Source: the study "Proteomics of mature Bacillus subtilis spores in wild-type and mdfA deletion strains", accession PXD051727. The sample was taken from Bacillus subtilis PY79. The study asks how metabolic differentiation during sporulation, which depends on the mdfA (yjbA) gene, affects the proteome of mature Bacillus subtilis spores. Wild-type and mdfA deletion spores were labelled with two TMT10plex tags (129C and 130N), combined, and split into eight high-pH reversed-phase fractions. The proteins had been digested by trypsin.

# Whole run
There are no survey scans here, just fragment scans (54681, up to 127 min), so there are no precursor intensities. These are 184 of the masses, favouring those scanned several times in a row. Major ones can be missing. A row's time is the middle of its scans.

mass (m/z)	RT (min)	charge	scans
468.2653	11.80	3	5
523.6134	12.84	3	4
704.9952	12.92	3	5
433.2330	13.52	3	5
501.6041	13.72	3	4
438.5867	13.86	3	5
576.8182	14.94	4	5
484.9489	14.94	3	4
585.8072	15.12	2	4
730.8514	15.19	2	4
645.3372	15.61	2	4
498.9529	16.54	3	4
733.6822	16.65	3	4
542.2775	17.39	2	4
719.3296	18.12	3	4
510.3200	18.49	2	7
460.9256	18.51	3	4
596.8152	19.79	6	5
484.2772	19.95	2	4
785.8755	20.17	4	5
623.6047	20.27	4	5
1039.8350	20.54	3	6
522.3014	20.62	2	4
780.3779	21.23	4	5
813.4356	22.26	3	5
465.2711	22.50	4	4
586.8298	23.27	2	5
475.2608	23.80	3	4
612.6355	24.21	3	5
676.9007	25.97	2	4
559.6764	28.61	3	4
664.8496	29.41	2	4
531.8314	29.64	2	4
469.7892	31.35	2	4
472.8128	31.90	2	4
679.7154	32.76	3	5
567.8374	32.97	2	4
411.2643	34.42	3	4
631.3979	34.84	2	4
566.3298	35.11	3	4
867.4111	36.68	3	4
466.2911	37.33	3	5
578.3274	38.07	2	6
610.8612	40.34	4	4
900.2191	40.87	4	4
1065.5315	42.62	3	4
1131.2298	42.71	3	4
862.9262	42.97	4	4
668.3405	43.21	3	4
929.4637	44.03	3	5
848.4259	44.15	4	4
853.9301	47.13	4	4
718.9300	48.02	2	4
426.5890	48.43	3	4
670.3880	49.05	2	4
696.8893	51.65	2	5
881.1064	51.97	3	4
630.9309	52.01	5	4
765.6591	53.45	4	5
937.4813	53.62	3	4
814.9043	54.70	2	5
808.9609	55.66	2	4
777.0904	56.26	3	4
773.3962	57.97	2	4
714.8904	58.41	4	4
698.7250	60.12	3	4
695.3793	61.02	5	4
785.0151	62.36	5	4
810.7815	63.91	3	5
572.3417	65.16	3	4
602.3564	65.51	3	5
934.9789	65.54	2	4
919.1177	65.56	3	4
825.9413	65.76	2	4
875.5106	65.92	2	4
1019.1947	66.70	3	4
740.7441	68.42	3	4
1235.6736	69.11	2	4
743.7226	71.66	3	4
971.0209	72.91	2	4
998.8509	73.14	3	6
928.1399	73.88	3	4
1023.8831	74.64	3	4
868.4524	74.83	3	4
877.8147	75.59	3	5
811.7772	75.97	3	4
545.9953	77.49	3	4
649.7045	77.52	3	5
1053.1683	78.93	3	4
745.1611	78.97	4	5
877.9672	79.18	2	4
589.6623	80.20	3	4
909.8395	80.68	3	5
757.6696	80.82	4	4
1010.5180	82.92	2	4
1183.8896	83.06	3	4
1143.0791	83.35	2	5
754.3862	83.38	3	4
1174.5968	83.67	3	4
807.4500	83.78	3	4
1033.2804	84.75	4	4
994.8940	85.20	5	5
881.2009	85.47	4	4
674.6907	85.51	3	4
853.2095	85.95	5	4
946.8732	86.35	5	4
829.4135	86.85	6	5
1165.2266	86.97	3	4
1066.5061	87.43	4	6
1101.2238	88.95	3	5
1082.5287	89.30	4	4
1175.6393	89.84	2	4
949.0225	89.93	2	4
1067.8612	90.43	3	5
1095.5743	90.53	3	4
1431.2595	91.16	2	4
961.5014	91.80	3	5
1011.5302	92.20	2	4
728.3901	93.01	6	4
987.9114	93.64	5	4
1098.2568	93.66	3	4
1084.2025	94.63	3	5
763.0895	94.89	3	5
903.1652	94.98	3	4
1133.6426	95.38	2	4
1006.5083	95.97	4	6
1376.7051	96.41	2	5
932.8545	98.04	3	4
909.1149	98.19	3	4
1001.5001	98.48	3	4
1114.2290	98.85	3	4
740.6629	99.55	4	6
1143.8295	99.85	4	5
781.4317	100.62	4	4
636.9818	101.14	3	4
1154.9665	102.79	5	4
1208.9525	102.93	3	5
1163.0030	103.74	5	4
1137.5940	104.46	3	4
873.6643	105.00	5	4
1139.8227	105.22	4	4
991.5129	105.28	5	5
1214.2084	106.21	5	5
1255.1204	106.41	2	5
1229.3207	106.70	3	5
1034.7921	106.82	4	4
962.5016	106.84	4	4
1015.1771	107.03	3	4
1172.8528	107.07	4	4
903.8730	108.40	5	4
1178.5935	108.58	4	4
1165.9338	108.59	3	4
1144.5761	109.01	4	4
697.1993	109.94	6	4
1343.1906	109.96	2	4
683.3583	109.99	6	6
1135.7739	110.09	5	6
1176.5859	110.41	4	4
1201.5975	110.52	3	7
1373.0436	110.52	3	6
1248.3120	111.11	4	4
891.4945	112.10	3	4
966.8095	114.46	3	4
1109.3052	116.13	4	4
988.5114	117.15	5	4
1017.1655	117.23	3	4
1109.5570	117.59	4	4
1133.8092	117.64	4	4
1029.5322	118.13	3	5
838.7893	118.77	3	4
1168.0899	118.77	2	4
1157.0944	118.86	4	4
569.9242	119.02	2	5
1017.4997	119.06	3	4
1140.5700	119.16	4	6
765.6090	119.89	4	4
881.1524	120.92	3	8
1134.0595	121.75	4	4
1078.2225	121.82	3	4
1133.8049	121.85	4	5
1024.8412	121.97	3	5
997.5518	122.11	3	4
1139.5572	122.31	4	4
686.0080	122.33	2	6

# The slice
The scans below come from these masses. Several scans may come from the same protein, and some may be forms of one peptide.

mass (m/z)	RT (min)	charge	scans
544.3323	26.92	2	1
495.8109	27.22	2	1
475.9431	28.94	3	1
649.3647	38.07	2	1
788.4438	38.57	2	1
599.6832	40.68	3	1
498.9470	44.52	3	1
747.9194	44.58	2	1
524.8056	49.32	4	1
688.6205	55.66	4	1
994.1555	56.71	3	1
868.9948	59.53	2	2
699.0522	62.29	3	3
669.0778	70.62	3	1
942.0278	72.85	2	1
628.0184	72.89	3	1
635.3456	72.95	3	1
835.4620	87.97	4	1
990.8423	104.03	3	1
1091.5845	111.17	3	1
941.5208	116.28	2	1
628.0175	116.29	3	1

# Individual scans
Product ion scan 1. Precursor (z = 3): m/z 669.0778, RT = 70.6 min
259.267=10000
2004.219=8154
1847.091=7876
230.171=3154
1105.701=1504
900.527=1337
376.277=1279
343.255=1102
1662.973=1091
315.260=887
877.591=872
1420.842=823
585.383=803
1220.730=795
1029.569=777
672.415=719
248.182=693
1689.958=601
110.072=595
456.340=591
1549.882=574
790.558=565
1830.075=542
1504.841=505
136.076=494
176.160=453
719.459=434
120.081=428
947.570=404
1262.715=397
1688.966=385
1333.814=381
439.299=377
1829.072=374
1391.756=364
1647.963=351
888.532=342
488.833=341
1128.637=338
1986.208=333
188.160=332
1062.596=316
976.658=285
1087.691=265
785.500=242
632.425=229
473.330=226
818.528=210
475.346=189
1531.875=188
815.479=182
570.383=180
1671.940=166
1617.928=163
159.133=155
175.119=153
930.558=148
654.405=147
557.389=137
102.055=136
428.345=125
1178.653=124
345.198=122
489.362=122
Interpreted peaks:
imm. E: 102.055
tag ion: 230.171
a1: 315.260
b1: 343.255
y1: 376.277
a2: 428.345
y4(2+): 439.299
b2: 456.340
y5(2+): 488.833
a3: 557.389
b3: 585.383
b4-H2O: 654.405
b4: 672.415
b5: 785.500
y3: 790.558
b11(2+): 815.479
y4: 877.591
b6: 900.527
y5: 976.658
b7: 1029.569
y6-H2O: 1087.691
y6: 1105.701
b8: 1128.637
y7: 1220.730
y8: 1333.814
y9: 1420.842
y10-H2O: 1531.875
y10: 1549.882
y11: 1662.973
Peptide matches:
  [TMT6plex]-LLESIDEVSGK[TMT6plex]K[TMT6plex], 99%
From: DNA polymerase I (polA, O34996)

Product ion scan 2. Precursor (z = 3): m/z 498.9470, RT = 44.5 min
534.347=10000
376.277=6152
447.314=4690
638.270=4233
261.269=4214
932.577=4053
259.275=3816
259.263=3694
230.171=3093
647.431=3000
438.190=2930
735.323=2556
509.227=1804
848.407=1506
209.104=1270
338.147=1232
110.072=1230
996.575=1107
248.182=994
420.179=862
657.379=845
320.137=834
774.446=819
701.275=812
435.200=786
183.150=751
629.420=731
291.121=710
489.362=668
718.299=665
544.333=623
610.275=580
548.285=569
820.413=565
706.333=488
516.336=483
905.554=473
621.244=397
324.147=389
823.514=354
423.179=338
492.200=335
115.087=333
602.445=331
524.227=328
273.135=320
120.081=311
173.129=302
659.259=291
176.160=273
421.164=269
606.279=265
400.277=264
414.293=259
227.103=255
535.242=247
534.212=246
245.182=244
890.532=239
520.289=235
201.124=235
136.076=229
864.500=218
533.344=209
Interpreted peaks:
imm. H: 110.072
int LS-CO: 173.129
int LS: 201.124
int HA: 209.104
int EP: 227.103
tag ion: 230.171
a2: 273.135
int HAE-H2O: 320.137
int WH: 324.147
int HAE: 338.147
y1: 376.277
b3-H2O: 420.179
b3-NH3: 421.164
int HAEP: 435.200
b3: 438.190
y2: 447.314
b4-NH3: 492.200
b4: 509.227
y3-H2O: 516.336
int WHAE: 524.227
y3: 534.347
a5: 610.275
b5-NH3: 621.244
y4-H2O: 629.420
b5: 638.270
y4: 647.431
b6-NH3: 718.299
b6: 735.323
a7: 820.413
b7: 848.407
Peptide matches:
  NWHAEPILSAK[TMT6plex], 99%
From: Alkaline phosphatase 4 (phoA, P19406)

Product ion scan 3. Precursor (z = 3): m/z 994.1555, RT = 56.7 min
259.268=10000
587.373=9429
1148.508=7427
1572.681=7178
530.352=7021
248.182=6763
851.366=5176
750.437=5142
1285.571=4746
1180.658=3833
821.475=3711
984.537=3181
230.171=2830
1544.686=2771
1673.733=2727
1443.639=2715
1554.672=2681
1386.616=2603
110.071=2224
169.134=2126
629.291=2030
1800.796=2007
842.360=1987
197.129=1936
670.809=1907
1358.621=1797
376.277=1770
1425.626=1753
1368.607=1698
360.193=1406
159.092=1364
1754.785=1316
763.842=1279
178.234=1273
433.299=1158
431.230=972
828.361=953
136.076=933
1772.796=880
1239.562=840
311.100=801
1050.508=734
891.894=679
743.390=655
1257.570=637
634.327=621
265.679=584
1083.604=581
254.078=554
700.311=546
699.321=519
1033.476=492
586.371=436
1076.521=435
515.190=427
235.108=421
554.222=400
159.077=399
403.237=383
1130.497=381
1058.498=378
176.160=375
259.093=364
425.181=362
Interpreted peaks:
imm. H: 110.071
imm. Y: 136.076
int TG: 159.077
imm. W: 159.092
int VP-CO: 169.134
int VP: 197.129
tag ion: 230.171
int YA: 235.108
int EE: 259.093
y3(2+): 265.679
int PVY: 360.193
y1: 376.277
int HTGE: 425.181
int PVYA: 431.230
y2: 433.299
y3: 530.352
y4: 587.373
y5: 750.437
y6: 821.475
b14-H2O(2+): 842.360
b14(2+): 851.366
b15-H2O(2+): 891.894
y7: 984.537
b8: 1033.476
y8: 1083.604
b9-H2O: 1130.497
b9: 1148.508
y9: 1180.658
a10: 1257.570
b10: 1285.571
a11: 1358.621
b11-H2O: 1368.607
b11: 1386.616
b12-H2O: 1425.626
b12: 1443.639
a13: 1544.686
b13-H2O: 1554.672
b13: 1572.681
a15: 1772.796
b15: 1800.796
Peptide matches:
  [TMT6plex]-SN[Ammonia-loss]SGWTSTDHTGEEVPVYAYGPGK[TMT6plex], 60%
  something unlisted, 40%
From: Alkaline phosphatase 4 (phoA, P19406), if the peptide is right

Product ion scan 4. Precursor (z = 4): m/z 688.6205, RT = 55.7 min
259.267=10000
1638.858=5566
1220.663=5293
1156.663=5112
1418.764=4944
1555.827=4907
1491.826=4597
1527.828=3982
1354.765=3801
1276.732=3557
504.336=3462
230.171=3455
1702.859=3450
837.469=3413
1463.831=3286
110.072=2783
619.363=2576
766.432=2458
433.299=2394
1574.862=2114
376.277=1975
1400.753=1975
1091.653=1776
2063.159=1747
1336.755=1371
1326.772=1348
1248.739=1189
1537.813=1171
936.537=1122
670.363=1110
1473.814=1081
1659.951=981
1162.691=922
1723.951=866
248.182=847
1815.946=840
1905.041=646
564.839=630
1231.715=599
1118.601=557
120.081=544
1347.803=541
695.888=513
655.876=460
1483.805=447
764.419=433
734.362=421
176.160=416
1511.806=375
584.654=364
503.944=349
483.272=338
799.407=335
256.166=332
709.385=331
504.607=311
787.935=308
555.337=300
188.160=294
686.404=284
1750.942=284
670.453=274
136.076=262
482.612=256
Interpreted peaks:
imm. H: 110.072
imm. F: 120.081
tag ion: 230.171
y1: 376.277
y2: 433.299
y3: 504.336
b3-CH4SO: 555.337
y4: 619.363
b4-CH4SO: 670.363
b4: 734.362
y5: 766.432
b5-CH4SO: 799.407
y6: 837.469
y7: 936.537
b6-CH4SO: 1156.663
b6: 1220.663
b8-CH4SO: 1354.765
b8-H2O: 1400.753
b8: 1418.764
b9-CH4SO: 1491.826
a9: 1527.828
b9-H2O: 1537.813
b9: 1555.827
b10-CH4SO: 1638.858
b10: 1702.859
b11: 1815.946
Peptide matches:
  [TMT6plex]-M[Oxidation]LEDEK[TMT6plex]PTHM[Oxidation]LVAFDAGK[TMT6plex], 99%
From: DNA polymerase I (polA, O34996)

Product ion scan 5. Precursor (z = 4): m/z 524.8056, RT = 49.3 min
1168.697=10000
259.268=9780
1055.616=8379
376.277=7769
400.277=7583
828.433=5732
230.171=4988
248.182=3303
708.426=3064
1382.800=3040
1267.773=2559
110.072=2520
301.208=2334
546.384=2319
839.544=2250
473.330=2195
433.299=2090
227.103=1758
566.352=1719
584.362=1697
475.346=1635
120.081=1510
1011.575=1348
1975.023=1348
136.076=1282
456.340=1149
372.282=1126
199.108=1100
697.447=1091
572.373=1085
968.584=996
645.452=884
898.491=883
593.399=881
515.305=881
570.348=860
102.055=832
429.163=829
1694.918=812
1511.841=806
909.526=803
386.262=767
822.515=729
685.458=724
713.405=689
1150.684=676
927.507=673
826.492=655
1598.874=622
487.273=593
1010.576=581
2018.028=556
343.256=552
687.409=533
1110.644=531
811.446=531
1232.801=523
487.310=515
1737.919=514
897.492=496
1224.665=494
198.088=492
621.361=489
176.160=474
Interpreted peaks:
imm. E: 102.055
imm. H: 110.072
tag ion: 230.171
b1: 301.208
a2: 372.282
y1: 376.277
b2: 400.277
int PSED: 429.163
b4-H2O: 566.352
y3-NH3: 572.373
b4: 584.362
y4-NH3: 685.458
b5: 713.405
y5-NH3: 822.515
b6: 828.433
y5: 839.544
b7: 927.507
y6: 968.584
y7: 1055.616
y8-H2O: 1150.684
y8: 1168.697
y9: 1267.773
y10: 1382.800
y11: 1511.841
y12: 1598.874
Peptide matches:
  [TMT6plex]-AVPSEDVLSEHLGRK[TMT6plex] isolated at M+1, 98%
From: DNA polymerase I (polA, O34996)

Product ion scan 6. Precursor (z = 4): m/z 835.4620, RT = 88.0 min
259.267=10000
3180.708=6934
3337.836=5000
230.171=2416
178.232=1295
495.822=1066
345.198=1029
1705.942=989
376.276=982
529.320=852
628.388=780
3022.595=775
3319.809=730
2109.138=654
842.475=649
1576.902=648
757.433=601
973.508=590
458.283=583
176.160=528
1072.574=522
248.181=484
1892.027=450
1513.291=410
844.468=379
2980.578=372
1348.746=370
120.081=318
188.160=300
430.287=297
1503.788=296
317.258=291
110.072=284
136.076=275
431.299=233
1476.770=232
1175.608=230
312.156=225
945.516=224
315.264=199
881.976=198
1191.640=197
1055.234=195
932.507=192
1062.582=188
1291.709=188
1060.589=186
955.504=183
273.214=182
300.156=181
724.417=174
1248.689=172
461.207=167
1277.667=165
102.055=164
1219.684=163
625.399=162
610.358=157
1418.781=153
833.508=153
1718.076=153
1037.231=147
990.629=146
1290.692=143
Interpreted peaks:
imm. E: 102.055
imm. F: 120.081
tag ion: 230.171
int AVE: 300.156
b1: 345.198
y1: 376.276
a2: 430.287
y3(2+): 431.299
b2: 458.283
y4(2+): 495.822
b3: 529.320
y6(2+): 610.358
b4: 628.388
y8(2+): 724.417
b5: 757.433
b6: 844.468
y10(2+): 881.976
a7: 945.516
b7-H2O: 955.504
b7: 973.508
y4: 990.629
b8: 1072.574
y15(2+): 1291.709
y7: 1348.746
b10: 1576.902
b11: 1705.942
b12: 1892.027
Peptide matches:
  [TMT6plex]-DIAVESEVFK[TMT6plex]EWVENDEQK[TMT6plex]K[TMT6plex], 99%
From: DNA polymerase I (polA, O34996)

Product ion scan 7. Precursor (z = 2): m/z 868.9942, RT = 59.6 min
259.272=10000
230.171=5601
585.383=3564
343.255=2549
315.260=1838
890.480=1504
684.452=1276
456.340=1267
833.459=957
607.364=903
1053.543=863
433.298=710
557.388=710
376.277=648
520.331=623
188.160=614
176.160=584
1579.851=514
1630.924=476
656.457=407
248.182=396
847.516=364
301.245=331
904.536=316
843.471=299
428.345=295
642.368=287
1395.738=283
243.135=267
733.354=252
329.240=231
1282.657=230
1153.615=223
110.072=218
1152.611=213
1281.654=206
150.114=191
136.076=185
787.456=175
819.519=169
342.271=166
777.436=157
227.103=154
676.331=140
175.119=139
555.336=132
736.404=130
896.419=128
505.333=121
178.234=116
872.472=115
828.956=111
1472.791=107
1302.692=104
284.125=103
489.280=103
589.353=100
Interpreted peaks:
imm. Y: 136.076
int PE: 227.103
tag ion: 230.171
int IE: 243.135
int GPE: 284.125
a1: 315.260
b1: 343.255
y1: 376.277
a2: 428.345
y2: 433.298
b2: 456.340
y3: 520.331
a3: 557.388
b3: 585.383
y4-H2O: 589.353
y4: 607.364
a4: 656.457
b4: 684.452
y5: 736.404
a5: 819.519
y6: 833.459
b5: 847.516
y7-H2O: 872.472
y7: 890.480
b6: 904.536
y8: 1053.543
y9: 1152.611
y9 M+1: 1153.615
y10: 1281.654
y10 M+1: 1282.657
Peptide matches:
  [TMT6plex]-IIEVYGPESSGK[TMT6plex], 99%
From: Protein RecA (recA, P16971)

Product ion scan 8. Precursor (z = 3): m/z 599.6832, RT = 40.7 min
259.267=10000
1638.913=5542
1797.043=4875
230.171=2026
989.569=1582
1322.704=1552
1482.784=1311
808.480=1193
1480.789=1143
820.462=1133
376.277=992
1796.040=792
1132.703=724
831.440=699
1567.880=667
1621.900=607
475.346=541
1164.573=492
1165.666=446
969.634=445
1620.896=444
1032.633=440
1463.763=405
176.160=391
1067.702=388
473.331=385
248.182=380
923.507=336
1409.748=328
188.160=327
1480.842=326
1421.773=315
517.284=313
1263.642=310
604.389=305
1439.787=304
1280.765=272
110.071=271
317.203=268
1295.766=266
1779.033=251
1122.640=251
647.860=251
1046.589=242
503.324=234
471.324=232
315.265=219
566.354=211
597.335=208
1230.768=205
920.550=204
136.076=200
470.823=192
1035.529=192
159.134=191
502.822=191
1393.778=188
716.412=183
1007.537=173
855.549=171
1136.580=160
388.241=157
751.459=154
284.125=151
Interpreted peaks:
tag ion: 230.171
b1: 317.203
y1: 376.277
b2: 388.241
y2: 475.346
b3: 517.284
b7(2+): 597.335
y3: 604.389
y4: 751.459
y5: 808.480
y6: 923.507
b5: 989.569
b6: 1046.589
y7: 1280.765
b8: 1322.704
a9: 1393.778
b9: 1421.773
y9: 1480.842
p: 1797.043
Peptide matches:
  [TMT6plex]-SAEK[TMT6plex]DGFEVK[TMT6plex], 99%
From: DNA polymerase I (polA, O34996)

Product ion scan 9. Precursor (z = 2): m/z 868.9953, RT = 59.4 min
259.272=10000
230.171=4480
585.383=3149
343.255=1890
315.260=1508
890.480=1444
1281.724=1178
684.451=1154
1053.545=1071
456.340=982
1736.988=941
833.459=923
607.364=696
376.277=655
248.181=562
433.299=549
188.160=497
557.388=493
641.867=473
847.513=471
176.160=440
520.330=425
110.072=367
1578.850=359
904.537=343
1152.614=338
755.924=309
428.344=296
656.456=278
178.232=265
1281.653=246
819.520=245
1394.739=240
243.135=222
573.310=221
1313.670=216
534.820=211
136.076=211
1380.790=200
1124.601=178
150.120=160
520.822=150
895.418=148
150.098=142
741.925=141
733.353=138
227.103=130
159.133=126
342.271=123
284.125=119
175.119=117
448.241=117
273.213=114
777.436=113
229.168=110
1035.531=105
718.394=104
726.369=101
Same precursor as scan 7 and at about the same time. The peaks in common include that scan's y2, y3, y4, y6, y7, y8, y9 and y10.
Interpreted peaks:
imm. Y: 136.076
int PE: 227.103
tag ion: 230.171
int IE: 243.135
int GPE: 284.125
a1: 315.260
b1: 343.255
y1: 376.277
a2: 428.344
y2: 433.299
b2: 456.340
y3: 520.330
a3: 557.388
b3: 585.383
y4: 607.364
a4: 656.456
b4: 684.451
y5-H2O: 718.394
a5: 819.520
y6: 833.459
b5: 847.513
y7: 890.480
b6: 904.537
y8-H2O: 1035.531
y8: 1053.545
y9: 1152.614
y10: 1281.653
y11: 1394.739
p: 1736.988
Peptide matches:
  [TMT6plex]-IIEVYGPESSGK[TMT6plex], 99%
From: Protein RecA (recA, P16971)

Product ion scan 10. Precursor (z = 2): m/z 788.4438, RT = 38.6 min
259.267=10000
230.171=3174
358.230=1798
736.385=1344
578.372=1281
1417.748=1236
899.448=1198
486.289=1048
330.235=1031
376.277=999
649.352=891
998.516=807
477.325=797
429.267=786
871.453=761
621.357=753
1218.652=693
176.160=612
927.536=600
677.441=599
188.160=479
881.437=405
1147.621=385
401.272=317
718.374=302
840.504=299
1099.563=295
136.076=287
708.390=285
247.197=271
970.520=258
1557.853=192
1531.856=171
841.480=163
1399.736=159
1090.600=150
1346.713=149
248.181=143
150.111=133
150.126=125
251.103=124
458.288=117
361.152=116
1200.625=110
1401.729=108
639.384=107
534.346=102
Interpreted peaks:
imm. Y: 136.076
tag ion: 230.171
int YS: 251.103
a1: 330.235
b1: 358.230
y1: 376.277
a2: 401.272
b2: 429.267
y2: 477.325
b3: 486.289
y3: 578.372
a4: 621.357
b4: 649.352
y4: 677.441
a5: 708.390
b5-H2O: 718.374
b5: 736.385
y5: 840.504
a6: 871.453
b6-H2O: 881.437
b6: 899.448
y6: 927.536
a7: 970.520
b7: 998.516
y7: 1090.600
b8: 1099.563
y8: 1147.621
y9: 1218.652
Peptide matches:
  [TMT6plex]-QAGYSYVTTK[TMT6plex], 99%
From: Alkaline phosphatase 4 (phoA, P19406)

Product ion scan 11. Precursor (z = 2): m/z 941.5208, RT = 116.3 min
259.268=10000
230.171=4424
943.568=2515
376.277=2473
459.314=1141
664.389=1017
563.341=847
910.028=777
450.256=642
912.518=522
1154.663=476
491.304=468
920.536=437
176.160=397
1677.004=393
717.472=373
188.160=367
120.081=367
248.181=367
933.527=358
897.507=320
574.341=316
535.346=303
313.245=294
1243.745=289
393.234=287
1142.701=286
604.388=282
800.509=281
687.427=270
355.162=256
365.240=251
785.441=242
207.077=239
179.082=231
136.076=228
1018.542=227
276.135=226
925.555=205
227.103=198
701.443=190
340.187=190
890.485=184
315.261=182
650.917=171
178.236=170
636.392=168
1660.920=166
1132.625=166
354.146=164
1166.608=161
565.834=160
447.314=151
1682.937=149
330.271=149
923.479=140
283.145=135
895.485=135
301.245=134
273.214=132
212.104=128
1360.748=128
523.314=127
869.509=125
Interpreted peaks:
imm. Y: 136.076
tag ion: 230.171
a1: 365.240
y1: 376.277
b1: 393.234
b2: 450.256
y2-CH4SO: 459.314
y2: 523.314
a3: 535.346
b3: 563.341
y3-CH4SO: 574.341
a4: 636.392
b4: 664.389
y4-CH4SO: 687.427
y5-CH4SO: 800.509
b6: 890.485
b7: 1018.542
y8-CH4SO: 1154.663
Peptide matches:
  [TMT6plex]-YGLTPEQIIDM[Oxidation]K[TMT6plex], 98%
From: DNA polymerase I (polA, O34996)

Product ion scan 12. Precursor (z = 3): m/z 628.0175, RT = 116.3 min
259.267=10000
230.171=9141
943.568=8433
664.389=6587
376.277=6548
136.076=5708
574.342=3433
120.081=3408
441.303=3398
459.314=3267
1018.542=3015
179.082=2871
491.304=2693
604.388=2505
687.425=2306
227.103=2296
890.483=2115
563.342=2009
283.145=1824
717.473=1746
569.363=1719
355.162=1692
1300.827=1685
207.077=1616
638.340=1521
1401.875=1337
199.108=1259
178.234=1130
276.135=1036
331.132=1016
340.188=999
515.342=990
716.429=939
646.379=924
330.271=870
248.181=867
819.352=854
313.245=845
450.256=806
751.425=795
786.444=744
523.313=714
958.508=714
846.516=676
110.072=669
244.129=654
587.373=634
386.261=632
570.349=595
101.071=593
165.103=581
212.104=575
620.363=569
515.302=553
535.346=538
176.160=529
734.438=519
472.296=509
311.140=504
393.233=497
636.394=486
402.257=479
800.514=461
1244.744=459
Same neutral mass as scan 11, at another charge and at about the same time. Shared peaks include that scan's b1, b2, b3, b4, b6, b7, y1 and y2.
Interpreted peaks:
imm. Q: 101.071
imm. Y: 136.076
tag ion: 230.171
int PEQ: 355.162
y1: 376.277
b1: 393.233
b2: 450.256
y2-CH4SO: 459.314
y2: 523.313
a3: 535.346
b3: 563.342
y3-CH4SO: 574.342
a4: 636.394
y3: 638.340
b4-H2O: 646.379
b4: 664.389
y4-CH4SO: 687.425
y4: 751.425
y5-CH4SO: 800.514
b6: 890.483
b7: 1018.542
Peptide matches:
  [TMT6plex]-YGLTPEQIIDM[Oxidation]K[TMT6plex], 99%
From: DNA polymerase I (polA, O34996)

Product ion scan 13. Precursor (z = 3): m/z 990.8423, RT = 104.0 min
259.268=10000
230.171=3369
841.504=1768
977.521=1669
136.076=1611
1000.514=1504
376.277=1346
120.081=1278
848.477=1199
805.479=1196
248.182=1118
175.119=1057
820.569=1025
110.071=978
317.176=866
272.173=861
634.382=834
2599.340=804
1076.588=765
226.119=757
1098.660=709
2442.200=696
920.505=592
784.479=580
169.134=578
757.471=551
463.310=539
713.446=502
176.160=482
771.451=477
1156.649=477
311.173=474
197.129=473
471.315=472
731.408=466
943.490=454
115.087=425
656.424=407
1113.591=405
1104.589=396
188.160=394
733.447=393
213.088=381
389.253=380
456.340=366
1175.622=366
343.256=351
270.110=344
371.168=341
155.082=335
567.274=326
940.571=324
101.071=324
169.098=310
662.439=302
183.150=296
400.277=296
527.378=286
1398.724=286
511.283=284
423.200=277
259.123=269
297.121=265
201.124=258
Interpreted peaks:
imm. Q: 101.071
imm. F: 120.081
imm. Y: 136.076
y1: 175.119
tag ion: 230.171
b5: 757.471
a8: 1076.588
b8: 1104.589
b9: 1175.622
Peptide matches:
  [TMT6plex]-ELATIMTDAPIEVSVSGLEYQGFNR isolated at M+1, 55%
  something unlisted, 45%
From: DNA polymerase I (polA, O34996), if the peptide is right

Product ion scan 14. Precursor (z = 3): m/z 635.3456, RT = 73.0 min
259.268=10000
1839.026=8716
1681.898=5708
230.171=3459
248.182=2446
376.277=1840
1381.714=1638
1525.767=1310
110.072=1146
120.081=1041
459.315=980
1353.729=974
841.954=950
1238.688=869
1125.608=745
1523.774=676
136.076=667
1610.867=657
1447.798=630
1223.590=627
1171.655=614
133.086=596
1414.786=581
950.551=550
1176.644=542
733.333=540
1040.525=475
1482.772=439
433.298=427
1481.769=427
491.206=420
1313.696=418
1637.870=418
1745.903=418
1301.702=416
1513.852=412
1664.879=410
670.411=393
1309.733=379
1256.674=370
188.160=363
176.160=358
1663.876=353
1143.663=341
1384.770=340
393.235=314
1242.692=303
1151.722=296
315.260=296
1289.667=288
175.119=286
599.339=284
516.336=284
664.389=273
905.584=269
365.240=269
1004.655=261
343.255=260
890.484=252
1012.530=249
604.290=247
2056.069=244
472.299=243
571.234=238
Interpreted peaks:
imm. Y: 136.076
tag ion: 230.171
a1: 365.240
y1: 376.277
b1: 393.235
y2-CH4SO: 459.315
b4: 664.389
a7: 1012.530
b7: 1040.525
y8-CH4SO: 1176.644
a10: 1353.729
b10: 1381.714
y11-CH4SO: 1447.798
Peptide matches:
  [TMT6plex]-YGLTPEQIIDM[Oxidation]K[TMT6plex] plus a sodium ion in place of a proton (+21.982 Da), site not determined, 25%
  something unlisted, 75%
From: DNA polymerase I (polA, O34996), if the peptide is right

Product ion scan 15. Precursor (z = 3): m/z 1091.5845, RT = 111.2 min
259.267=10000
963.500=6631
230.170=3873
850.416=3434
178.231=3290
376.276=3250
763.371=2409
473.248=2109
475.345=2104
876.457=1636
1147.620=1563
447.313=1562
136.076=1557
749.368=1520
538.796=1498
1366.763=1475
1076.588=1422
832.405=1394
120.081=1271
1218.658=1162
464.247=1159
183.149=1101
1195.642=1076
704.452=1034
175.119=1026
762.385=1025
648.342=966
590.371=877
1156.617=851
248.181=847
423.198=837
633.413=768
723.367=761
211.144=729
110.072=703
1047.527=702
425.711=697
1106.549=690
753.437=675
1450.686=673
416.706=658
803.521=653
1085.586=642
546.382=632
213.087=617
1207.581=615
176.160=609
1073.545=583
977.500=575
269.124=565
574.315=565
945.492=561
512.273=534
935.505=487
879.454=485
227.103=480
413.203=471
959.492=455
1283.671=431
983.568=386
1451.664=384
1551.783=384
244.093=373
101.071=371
Interpreted peaks:
imm. F: 120.081
imm. Y: 136.076
tag ion: 230.170
int NPG: 269.124
y1: 376.276
y2: 447.313
y3: 546.382
y4: 633.413
y5: 704.452
b5: 749.368
y6: 803.521
b6-H2O: 832.405
b6: 850.416
a7: 935.505
b7-H2O: 945.492
b7: 963.500
b8: 1076.588
b9: 1147.620
b10: 1218.658
y10: 1283.671
y13: 1551.783
Peptide matches:
  [TMT6plex]-GAEFDTLLAAYIINPGNSYDDVASVAK[TMT6plex], 90%
From: DNA polymerase I (polA, O34996)

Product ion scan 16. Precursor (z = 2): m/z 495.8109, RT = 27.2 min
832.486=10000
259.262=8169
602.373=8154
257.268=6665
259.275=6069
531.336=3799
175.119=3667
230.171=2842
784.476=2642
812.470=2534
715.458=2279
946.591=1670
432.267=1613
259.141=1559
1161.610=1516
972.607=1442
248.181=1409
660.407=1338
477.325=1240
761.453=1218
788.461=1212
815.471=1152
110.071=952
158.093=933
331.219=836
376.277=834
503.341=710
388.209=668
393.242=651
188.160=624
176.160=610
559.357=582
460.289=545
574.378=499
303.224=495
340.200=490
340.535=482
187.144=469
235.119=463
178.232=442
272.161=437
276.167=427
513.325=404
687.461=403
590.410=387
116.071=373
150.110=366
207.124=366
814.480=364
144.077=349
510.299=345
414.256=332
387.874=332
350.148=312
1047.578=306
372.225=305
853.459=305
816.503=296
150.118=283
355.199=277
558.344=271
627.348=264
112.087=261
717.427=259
Interpreted peaks:
imm. R-NH3: 112.087
y1-NH3: 158.093
y1: 175.119
tag ion: 230.171
y2-NH3: 259.141
int TVA: 272.161
y2: 276.167
a1: 303.224
b1: 331.219
y3-NH3: 372.225
b2-H2O: 414.256
b2: 432.267
y4: 460.289
a3: 503.341
b3-H2O: 513.325
b3: 531.336
y5: 559.357
a4: 574.378
b4: 602.373
y6: 660.407
a5: 687.461
b5: 715.458
b6: 816.503
Peptide matches:
  [TMT6plex]-TTVAITR, 99%
From: DNA polymerase I (polA, O34996)

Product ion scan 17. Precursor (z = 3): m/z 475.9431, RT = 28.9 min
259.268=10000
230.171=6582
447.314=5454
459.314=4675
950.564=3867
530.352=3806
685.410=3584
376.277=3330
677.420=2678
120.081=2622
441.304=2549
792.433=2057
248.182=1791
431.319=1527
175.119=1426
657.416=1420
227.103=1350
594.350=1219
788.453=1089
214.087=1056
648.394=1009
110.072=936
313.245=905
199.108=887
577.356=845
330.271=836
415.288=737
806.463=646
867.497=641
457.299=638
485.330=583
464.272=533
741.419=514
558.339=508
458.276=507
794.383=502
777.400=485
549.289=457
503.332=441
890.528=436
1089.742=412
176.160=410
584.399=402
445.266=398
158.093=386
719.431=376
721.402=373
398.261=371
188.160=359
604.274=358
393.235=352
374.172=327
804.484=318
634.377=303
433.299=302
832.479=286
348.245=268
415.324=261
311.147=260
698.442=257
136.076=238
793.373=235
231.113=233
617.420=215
Interpreted peaks:
imm. F: 120.081
tag ion: 230.171
a1: 330.271
int PEF: 374.172
y1: 376.277
a2: 431.319
b2-H2O: 441.304
y2: 447.314
b2: 459.314
y3-CH4SO: 530.352
y3: 594.350
a4: 657.416
y4-CH4SO: 677.420
b4: 685.410
y4: 741.419
a5: 804.484
y5-CH4SO: 806.463
b5: 832.479
Peptide matches:
  K[TMT6plex]TPEFM[Oxidation]AK[TMT6plex], 75%
  something unlisted, 25%
From: Alkaline phosphatase 4 (phoA, P19406), if the peptide is right

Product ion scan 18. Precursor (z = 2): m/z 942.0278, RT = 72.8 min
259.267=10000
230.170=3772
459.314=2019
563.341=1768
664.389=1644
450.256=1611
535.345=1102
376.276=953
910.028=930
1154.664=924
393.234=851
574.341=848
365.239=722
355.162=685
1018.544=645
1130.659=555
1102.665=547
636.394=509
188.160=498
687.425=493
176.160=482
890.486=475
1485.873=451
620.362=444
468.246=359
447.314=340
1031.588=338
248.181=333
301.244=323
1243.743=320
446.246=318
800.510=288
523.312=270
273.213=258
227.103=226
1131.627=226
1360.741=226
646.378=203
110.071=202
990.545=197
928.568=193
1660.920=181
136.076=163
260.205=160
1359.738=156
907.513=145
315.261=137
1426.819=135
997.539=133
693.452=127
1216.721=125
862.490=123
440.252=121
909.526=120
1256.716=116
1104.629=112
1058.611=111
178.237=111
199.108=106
Interpreted peaks:
imm. Y: 136.076
tag ion: 230.170
int PEQ: 355.162
a1: 365.239
y1: 376.276
b1: 393.234
b2: 450.256
y2-CH4SO: 459.314
int PEQI: 468.246
y2: 523.312
a3: 535.345
b3: 563.341
y3-CH4SO: 574.341
a4: 636.394
b4-H2O: 646.378
b4: 664.389
y4-CH4SO: 687.425
y5-CH4SO: 800.510
a6: 862.490
b6: 890.486
p-CH4SO(2+): 909.526
p-CH4SO(2+) M+1: 910.028
y6-CH4SO: 928.568
a7: 990.545
b7: 1018.544
b8: 1131.627
y8-CH4SO: 1154.664
b10: 1359.738
b10 M+1: 1360.741
Peptide matches:
  [TMT6plex]-YGLTPEQIIDM[Oxidation]K[TMT6plex] isolated at M+1, 98%
From: DNA polymerase I (polA, O34996)

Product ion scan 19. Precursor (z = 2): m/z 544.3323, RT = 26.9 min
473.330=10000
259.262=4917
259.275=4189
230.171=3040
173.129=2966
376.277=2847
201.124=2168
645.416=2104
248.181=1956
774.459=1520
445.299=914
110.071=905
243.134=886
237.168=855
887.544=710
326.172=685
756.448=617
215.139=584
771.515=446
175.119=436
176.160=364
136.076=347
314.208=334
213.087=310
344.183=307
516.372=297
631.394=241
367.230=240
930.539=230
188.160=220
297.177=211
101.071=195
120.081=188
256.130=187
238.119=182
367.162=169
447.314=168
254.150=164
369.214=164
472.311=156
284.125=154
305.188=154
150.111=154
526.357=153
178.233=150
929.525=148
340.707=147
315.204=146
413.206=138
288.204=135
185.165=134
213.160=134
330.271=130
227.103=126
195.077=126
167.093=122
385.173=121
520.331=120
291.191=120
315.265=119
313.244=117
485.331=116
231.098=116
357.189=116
Interpreted peaks: no assignments
Peptide matches: no reliable match

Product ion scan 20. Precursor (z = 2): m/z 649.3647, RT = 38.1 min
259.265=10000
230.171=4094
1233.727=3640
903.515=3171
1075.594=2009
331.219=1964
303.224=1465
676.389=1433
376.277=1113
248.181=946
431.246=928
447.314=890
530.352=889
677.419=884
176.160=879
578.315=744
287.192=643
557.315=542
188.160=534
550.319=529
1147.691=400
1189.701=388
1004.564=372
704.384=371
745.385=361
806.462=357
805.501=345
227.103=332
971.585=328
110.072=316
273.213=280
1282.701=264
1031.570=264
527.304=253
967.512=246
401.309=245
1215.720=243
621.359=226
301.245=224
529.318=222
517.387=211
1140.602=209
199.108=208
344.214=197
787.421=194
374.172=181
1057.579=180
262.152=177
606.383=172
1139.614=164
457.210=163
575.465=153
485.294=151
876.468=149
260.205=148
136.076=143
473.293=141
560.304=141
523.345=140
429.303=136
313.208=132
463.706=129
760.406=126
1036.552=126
Interpreted peaks:
tag ion: 230.171
a1: 303.224
b1: 331.219
y1: 376.277
y2-H2O: 429.303
y2: 447.314
a3: 529.318
y3-CH4SO: 530.352
b3: 557.315
a4: 676.389
y4-CH4SO: 677.419
b4: 704.384
b5-CH4SO: 787.421
y5-CH4SO: 806.462
y6-CH4SO: 903.515
y6: 967.512
Peptide matches:
  [TMT6plex]-TPEFM[Oxidation]AK[TMT6plex], 90%
From: Alkaline phosphatase 4 (phoA, P19406)

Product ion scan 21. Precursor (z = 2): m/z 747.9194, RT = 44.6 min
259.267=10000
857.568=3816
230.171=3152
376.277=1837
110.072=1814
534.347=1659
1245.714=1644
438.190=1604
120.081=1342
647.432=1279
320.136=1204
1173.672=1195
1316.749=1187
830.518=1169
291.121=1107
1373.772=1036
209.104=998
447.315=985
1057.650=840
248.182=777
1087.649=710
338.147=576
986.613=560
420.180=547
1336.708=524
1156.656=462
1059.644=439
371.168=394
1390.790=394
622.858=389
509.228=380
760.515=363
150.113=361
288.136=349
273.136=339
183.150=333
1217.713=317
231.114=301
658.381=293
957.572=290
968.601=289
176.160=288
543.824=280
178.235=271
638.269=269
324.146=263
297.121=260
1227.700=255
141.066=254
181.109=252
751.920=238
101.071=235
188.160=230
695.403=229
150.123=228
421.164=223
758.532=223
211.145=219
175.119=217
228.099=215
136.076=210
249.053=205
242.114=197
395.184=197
The same neutral mass as scan 2, in a different charge state and at about the same time. Shared peaks include scan 2's b3, b4, b5, y1, y2, y3 and y4.
Interpreted peaks:
imm. H: 110.072
tag ion: 230.171
a2: 273.136
int HAE-H2O: 320.136
int HAE: 338.147
y1: 376.277
int WHA: 395.184
b3-H2O: 420.180
b3-NH3: 421.164
b3: 438.190
y2: 447.315
b4: 509.228
y3: 534.347
b5: 638.269
y4: 647.432
y5: 760.515
y6: 857.568
y7-H2O: 968.601
y7: 986.613
y8: 1057.650
Peptide matches:
  NWHAEPILSAK[TMT6plex], 99%
From: Alkaline phosphatase 4 (phoA, P19406)

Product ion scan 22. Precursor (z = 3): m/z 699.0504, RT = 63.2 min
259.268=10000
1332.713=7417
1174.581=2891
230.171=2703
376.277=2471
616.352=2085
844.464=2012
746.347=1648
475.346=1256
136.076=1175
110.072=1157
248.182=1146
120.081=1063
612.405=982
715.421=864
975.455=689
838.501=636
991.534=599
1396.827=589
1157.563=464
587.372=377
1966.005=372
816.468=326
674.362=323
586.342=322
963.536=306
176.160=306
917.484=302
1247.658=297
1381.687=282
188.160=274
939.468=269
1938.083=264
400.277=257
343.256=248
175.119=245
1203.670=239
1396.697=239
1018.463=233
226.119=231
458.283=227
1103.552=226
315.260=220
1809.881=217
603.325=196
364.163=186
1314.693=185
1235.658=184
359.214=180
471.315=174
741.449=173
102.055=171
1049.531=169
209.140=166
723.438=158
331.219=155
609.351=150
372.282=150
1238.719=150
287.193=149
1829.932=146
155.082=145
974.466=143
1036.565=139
Interpreted peaks:
imm. E: 102.055
imm. H: 110.072
imm. F: 120.081
imm. Y: 136.076
tag ion: 230.171
b1: 287.193
int PEH: 364.163
a2: 372.282
y1: 376.277
b2: 400.277
y2: 475.346
y3: 612.405
b4: 616.352
b5: 715.421
y4-H2O: 723.438
y4: 741.449
a6: 816.468
y5: 838.501
b6: 844.464
a7: 963.536
b7: 991.534
Peptide matches:
  [TMT6plex]-GITDVEFYTPEHVK[TMT6plex] isolated at M+2, 99%
From: DNA polymerase I (polA, O34996)

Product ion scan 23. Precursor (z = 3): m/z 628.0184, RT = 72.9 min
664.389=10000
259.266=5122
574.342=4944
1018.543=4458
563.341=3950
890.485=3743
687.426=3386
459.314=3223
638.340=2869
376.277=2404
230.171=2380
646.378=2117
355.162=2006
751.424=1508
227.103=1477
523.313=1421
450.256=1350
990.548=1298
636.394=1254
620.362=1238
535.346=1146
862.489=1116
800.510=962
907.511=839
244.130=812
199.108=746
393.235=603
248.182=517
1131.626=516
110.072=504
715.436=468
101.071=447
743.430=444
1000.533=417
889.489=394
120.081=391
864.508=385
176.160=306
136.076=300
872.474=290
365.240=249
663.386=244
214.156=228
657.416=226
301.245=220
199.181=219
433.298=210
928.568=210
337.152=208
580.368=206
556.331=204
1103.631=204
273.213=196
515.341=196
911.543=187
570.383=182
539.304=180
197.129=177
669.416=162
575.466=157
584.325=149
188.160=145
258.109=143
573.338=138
Same precursor as scan 12, but 43 min earlier. Shared peaks include that scan's b3, b4, b6, b7, y1, y2, y3 and y4.
Interpreted peaks:
imm. Q: 101.071
imm. Y: 136.076
int TP: 199.108
int PE: 227.103
tag ion: 230.171
int EQ: 258.109
int PEQ-H2O: 337.152
int PEQ: 355.162
a1: 365.240
y1: 376.277
b1: 393.235
b2: 450.256
y2-CH4SO: 459.314
y2: 523.313
a3: 535.346
b3: 563.341
y3-CH4SO: 574.342
a4: 636.394
y3: 638.340
b4-H2O: 646.378
b4: 664.389
y4-CH4SO: 687.426
b5-H2O: 743.430
y4: 751.424
y5-CH4SO: 800.510
a6: 862.489
y5: 864.508
b6-H2O: 872.474
b6: 890.485
y6-CH4SO: 928.568
a7: 990.548
b7-H2O: 1000.533
b7: 1018.543
a8: 1103.631
b8: 1131.626
Peptide matches:
  [TMT6plex]-YGLTPEQIIDM[Oxidation]K[TMT6plex], 99%
From: DNA polymerase I (polA, O34996)

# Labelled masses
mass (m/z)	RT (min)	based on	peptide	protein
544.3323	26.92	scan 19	not assigned	-
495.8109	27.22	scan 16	[TMT6plex]-TTVAITR	polA
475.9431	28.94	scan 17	K[TMT6plex]TPEFM[Oxidation]AK[TMT6plex] (uncertain)	phoA, if the peptide is right
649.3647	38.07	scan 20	[TMT6plex]-TPEFM[Oxidation]AK[TMT6plex]	phoA
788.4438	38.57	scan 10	[TMT6plex]-QAGYSYVTTK[TMT6plex]	phoA
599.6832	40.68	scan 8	[TMT6plex]-SAEK[TMT6plex]DGFEVK[TMT6plex]	polA
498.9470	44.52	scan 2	NWHAEPILSAK[TMT6plex]	phoA
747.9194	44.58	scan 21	NWHAEPILSAK[TMT6plex]	phoA
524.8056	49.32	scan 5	[TMT6plex]-AVPSEDVLSEHLGRK[TMT6plex] isolated at M+1	polA
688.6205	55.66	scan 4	[TMT6plex]-M[Oxidation]LEDEK[TMT6plex]PTHM[Oxidation]LVAFDAGK[TMT6plex]	polA
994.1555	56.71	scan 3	[TMT6plex]-SN[Ammonia-loss]SGWTSTDHTGEEVPVYAYGPGK[TMT6plex] (uncertain)	phoA, if the peptide is right
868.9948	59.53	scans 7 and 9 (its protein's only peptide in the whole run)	[TMT6plex]-IIEVYGPESSGK[TMT6plex]	recA (rests on one peptide)
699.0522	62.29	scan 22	[TMT6plex]-GITDVEFYTPEHVK[TMT6plex] isolated at M+2	polA
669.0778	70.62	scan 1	[TMT6plex]-LLESIDEVSGK[TMT6plex]K[TMT6plex]	polA
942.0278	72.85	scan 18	[TMT6plex]-YGLTPEQIIDM[Oxidation]K[TMT6plex] isolated at M+1	polA
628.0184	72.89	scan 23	[TMT6plex]-YGLTPEQIIDM[Oxidation]K[TMT6plex]	polA
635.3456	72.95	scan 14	[TMT6plex]-YGLTPEQIIDM[Oxidation]K[TMT6plex] with a sodium ion in place of a proton (+21.982 Da) (unlocalised) (only a guess)	polA, if the peptide is right
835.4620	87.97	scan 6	[TMT6plex]-DIAVESEVFK[TMT6plex]EWVENDEQK[TMT6plex]K[TMT6plex]	polA
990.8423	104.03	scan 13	[TMT6plex]-ELATIMTDAPIEVSVSGLEYQGFNR isolated at M+1 (uncertain)	polA, if the peptide is right
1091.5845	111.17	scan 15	[TMT6plex]-GAEFDTLLAAYIINPGNSYDDVASVAK[TMT6plex]	polA
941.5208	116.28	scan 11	[TMT6plex]-YGLTPEQIIDM[Oxidation]K[TMT6plex]	polA
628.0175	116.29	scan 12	[TMT6plex]-YGLTPEQIIDM[Oxidation]K[TMT6plex]	polA

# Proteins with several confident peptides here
- Scans 1, 4, 5, 6, 8, 11, 12, 15, 16, 18, 22 and 23: 9 peptides of DNA polymerase I (polA, O34996). These scans cover residues 47-64, 122-131, 147-153, 155-168, 171-182, 216-227, 353-372, 393-419 and 440-454 of its 880 residues. Scans 13 and 14 may belong here too.
- Scans 2, 10, 20 and 21: 3 peptides of Alkaline phosphatase 4 (phoA, P19406). These scans cover residues 217-226, 344-354 and 356-362 of its 461 residues. Scans 3 and 17 may belong here too.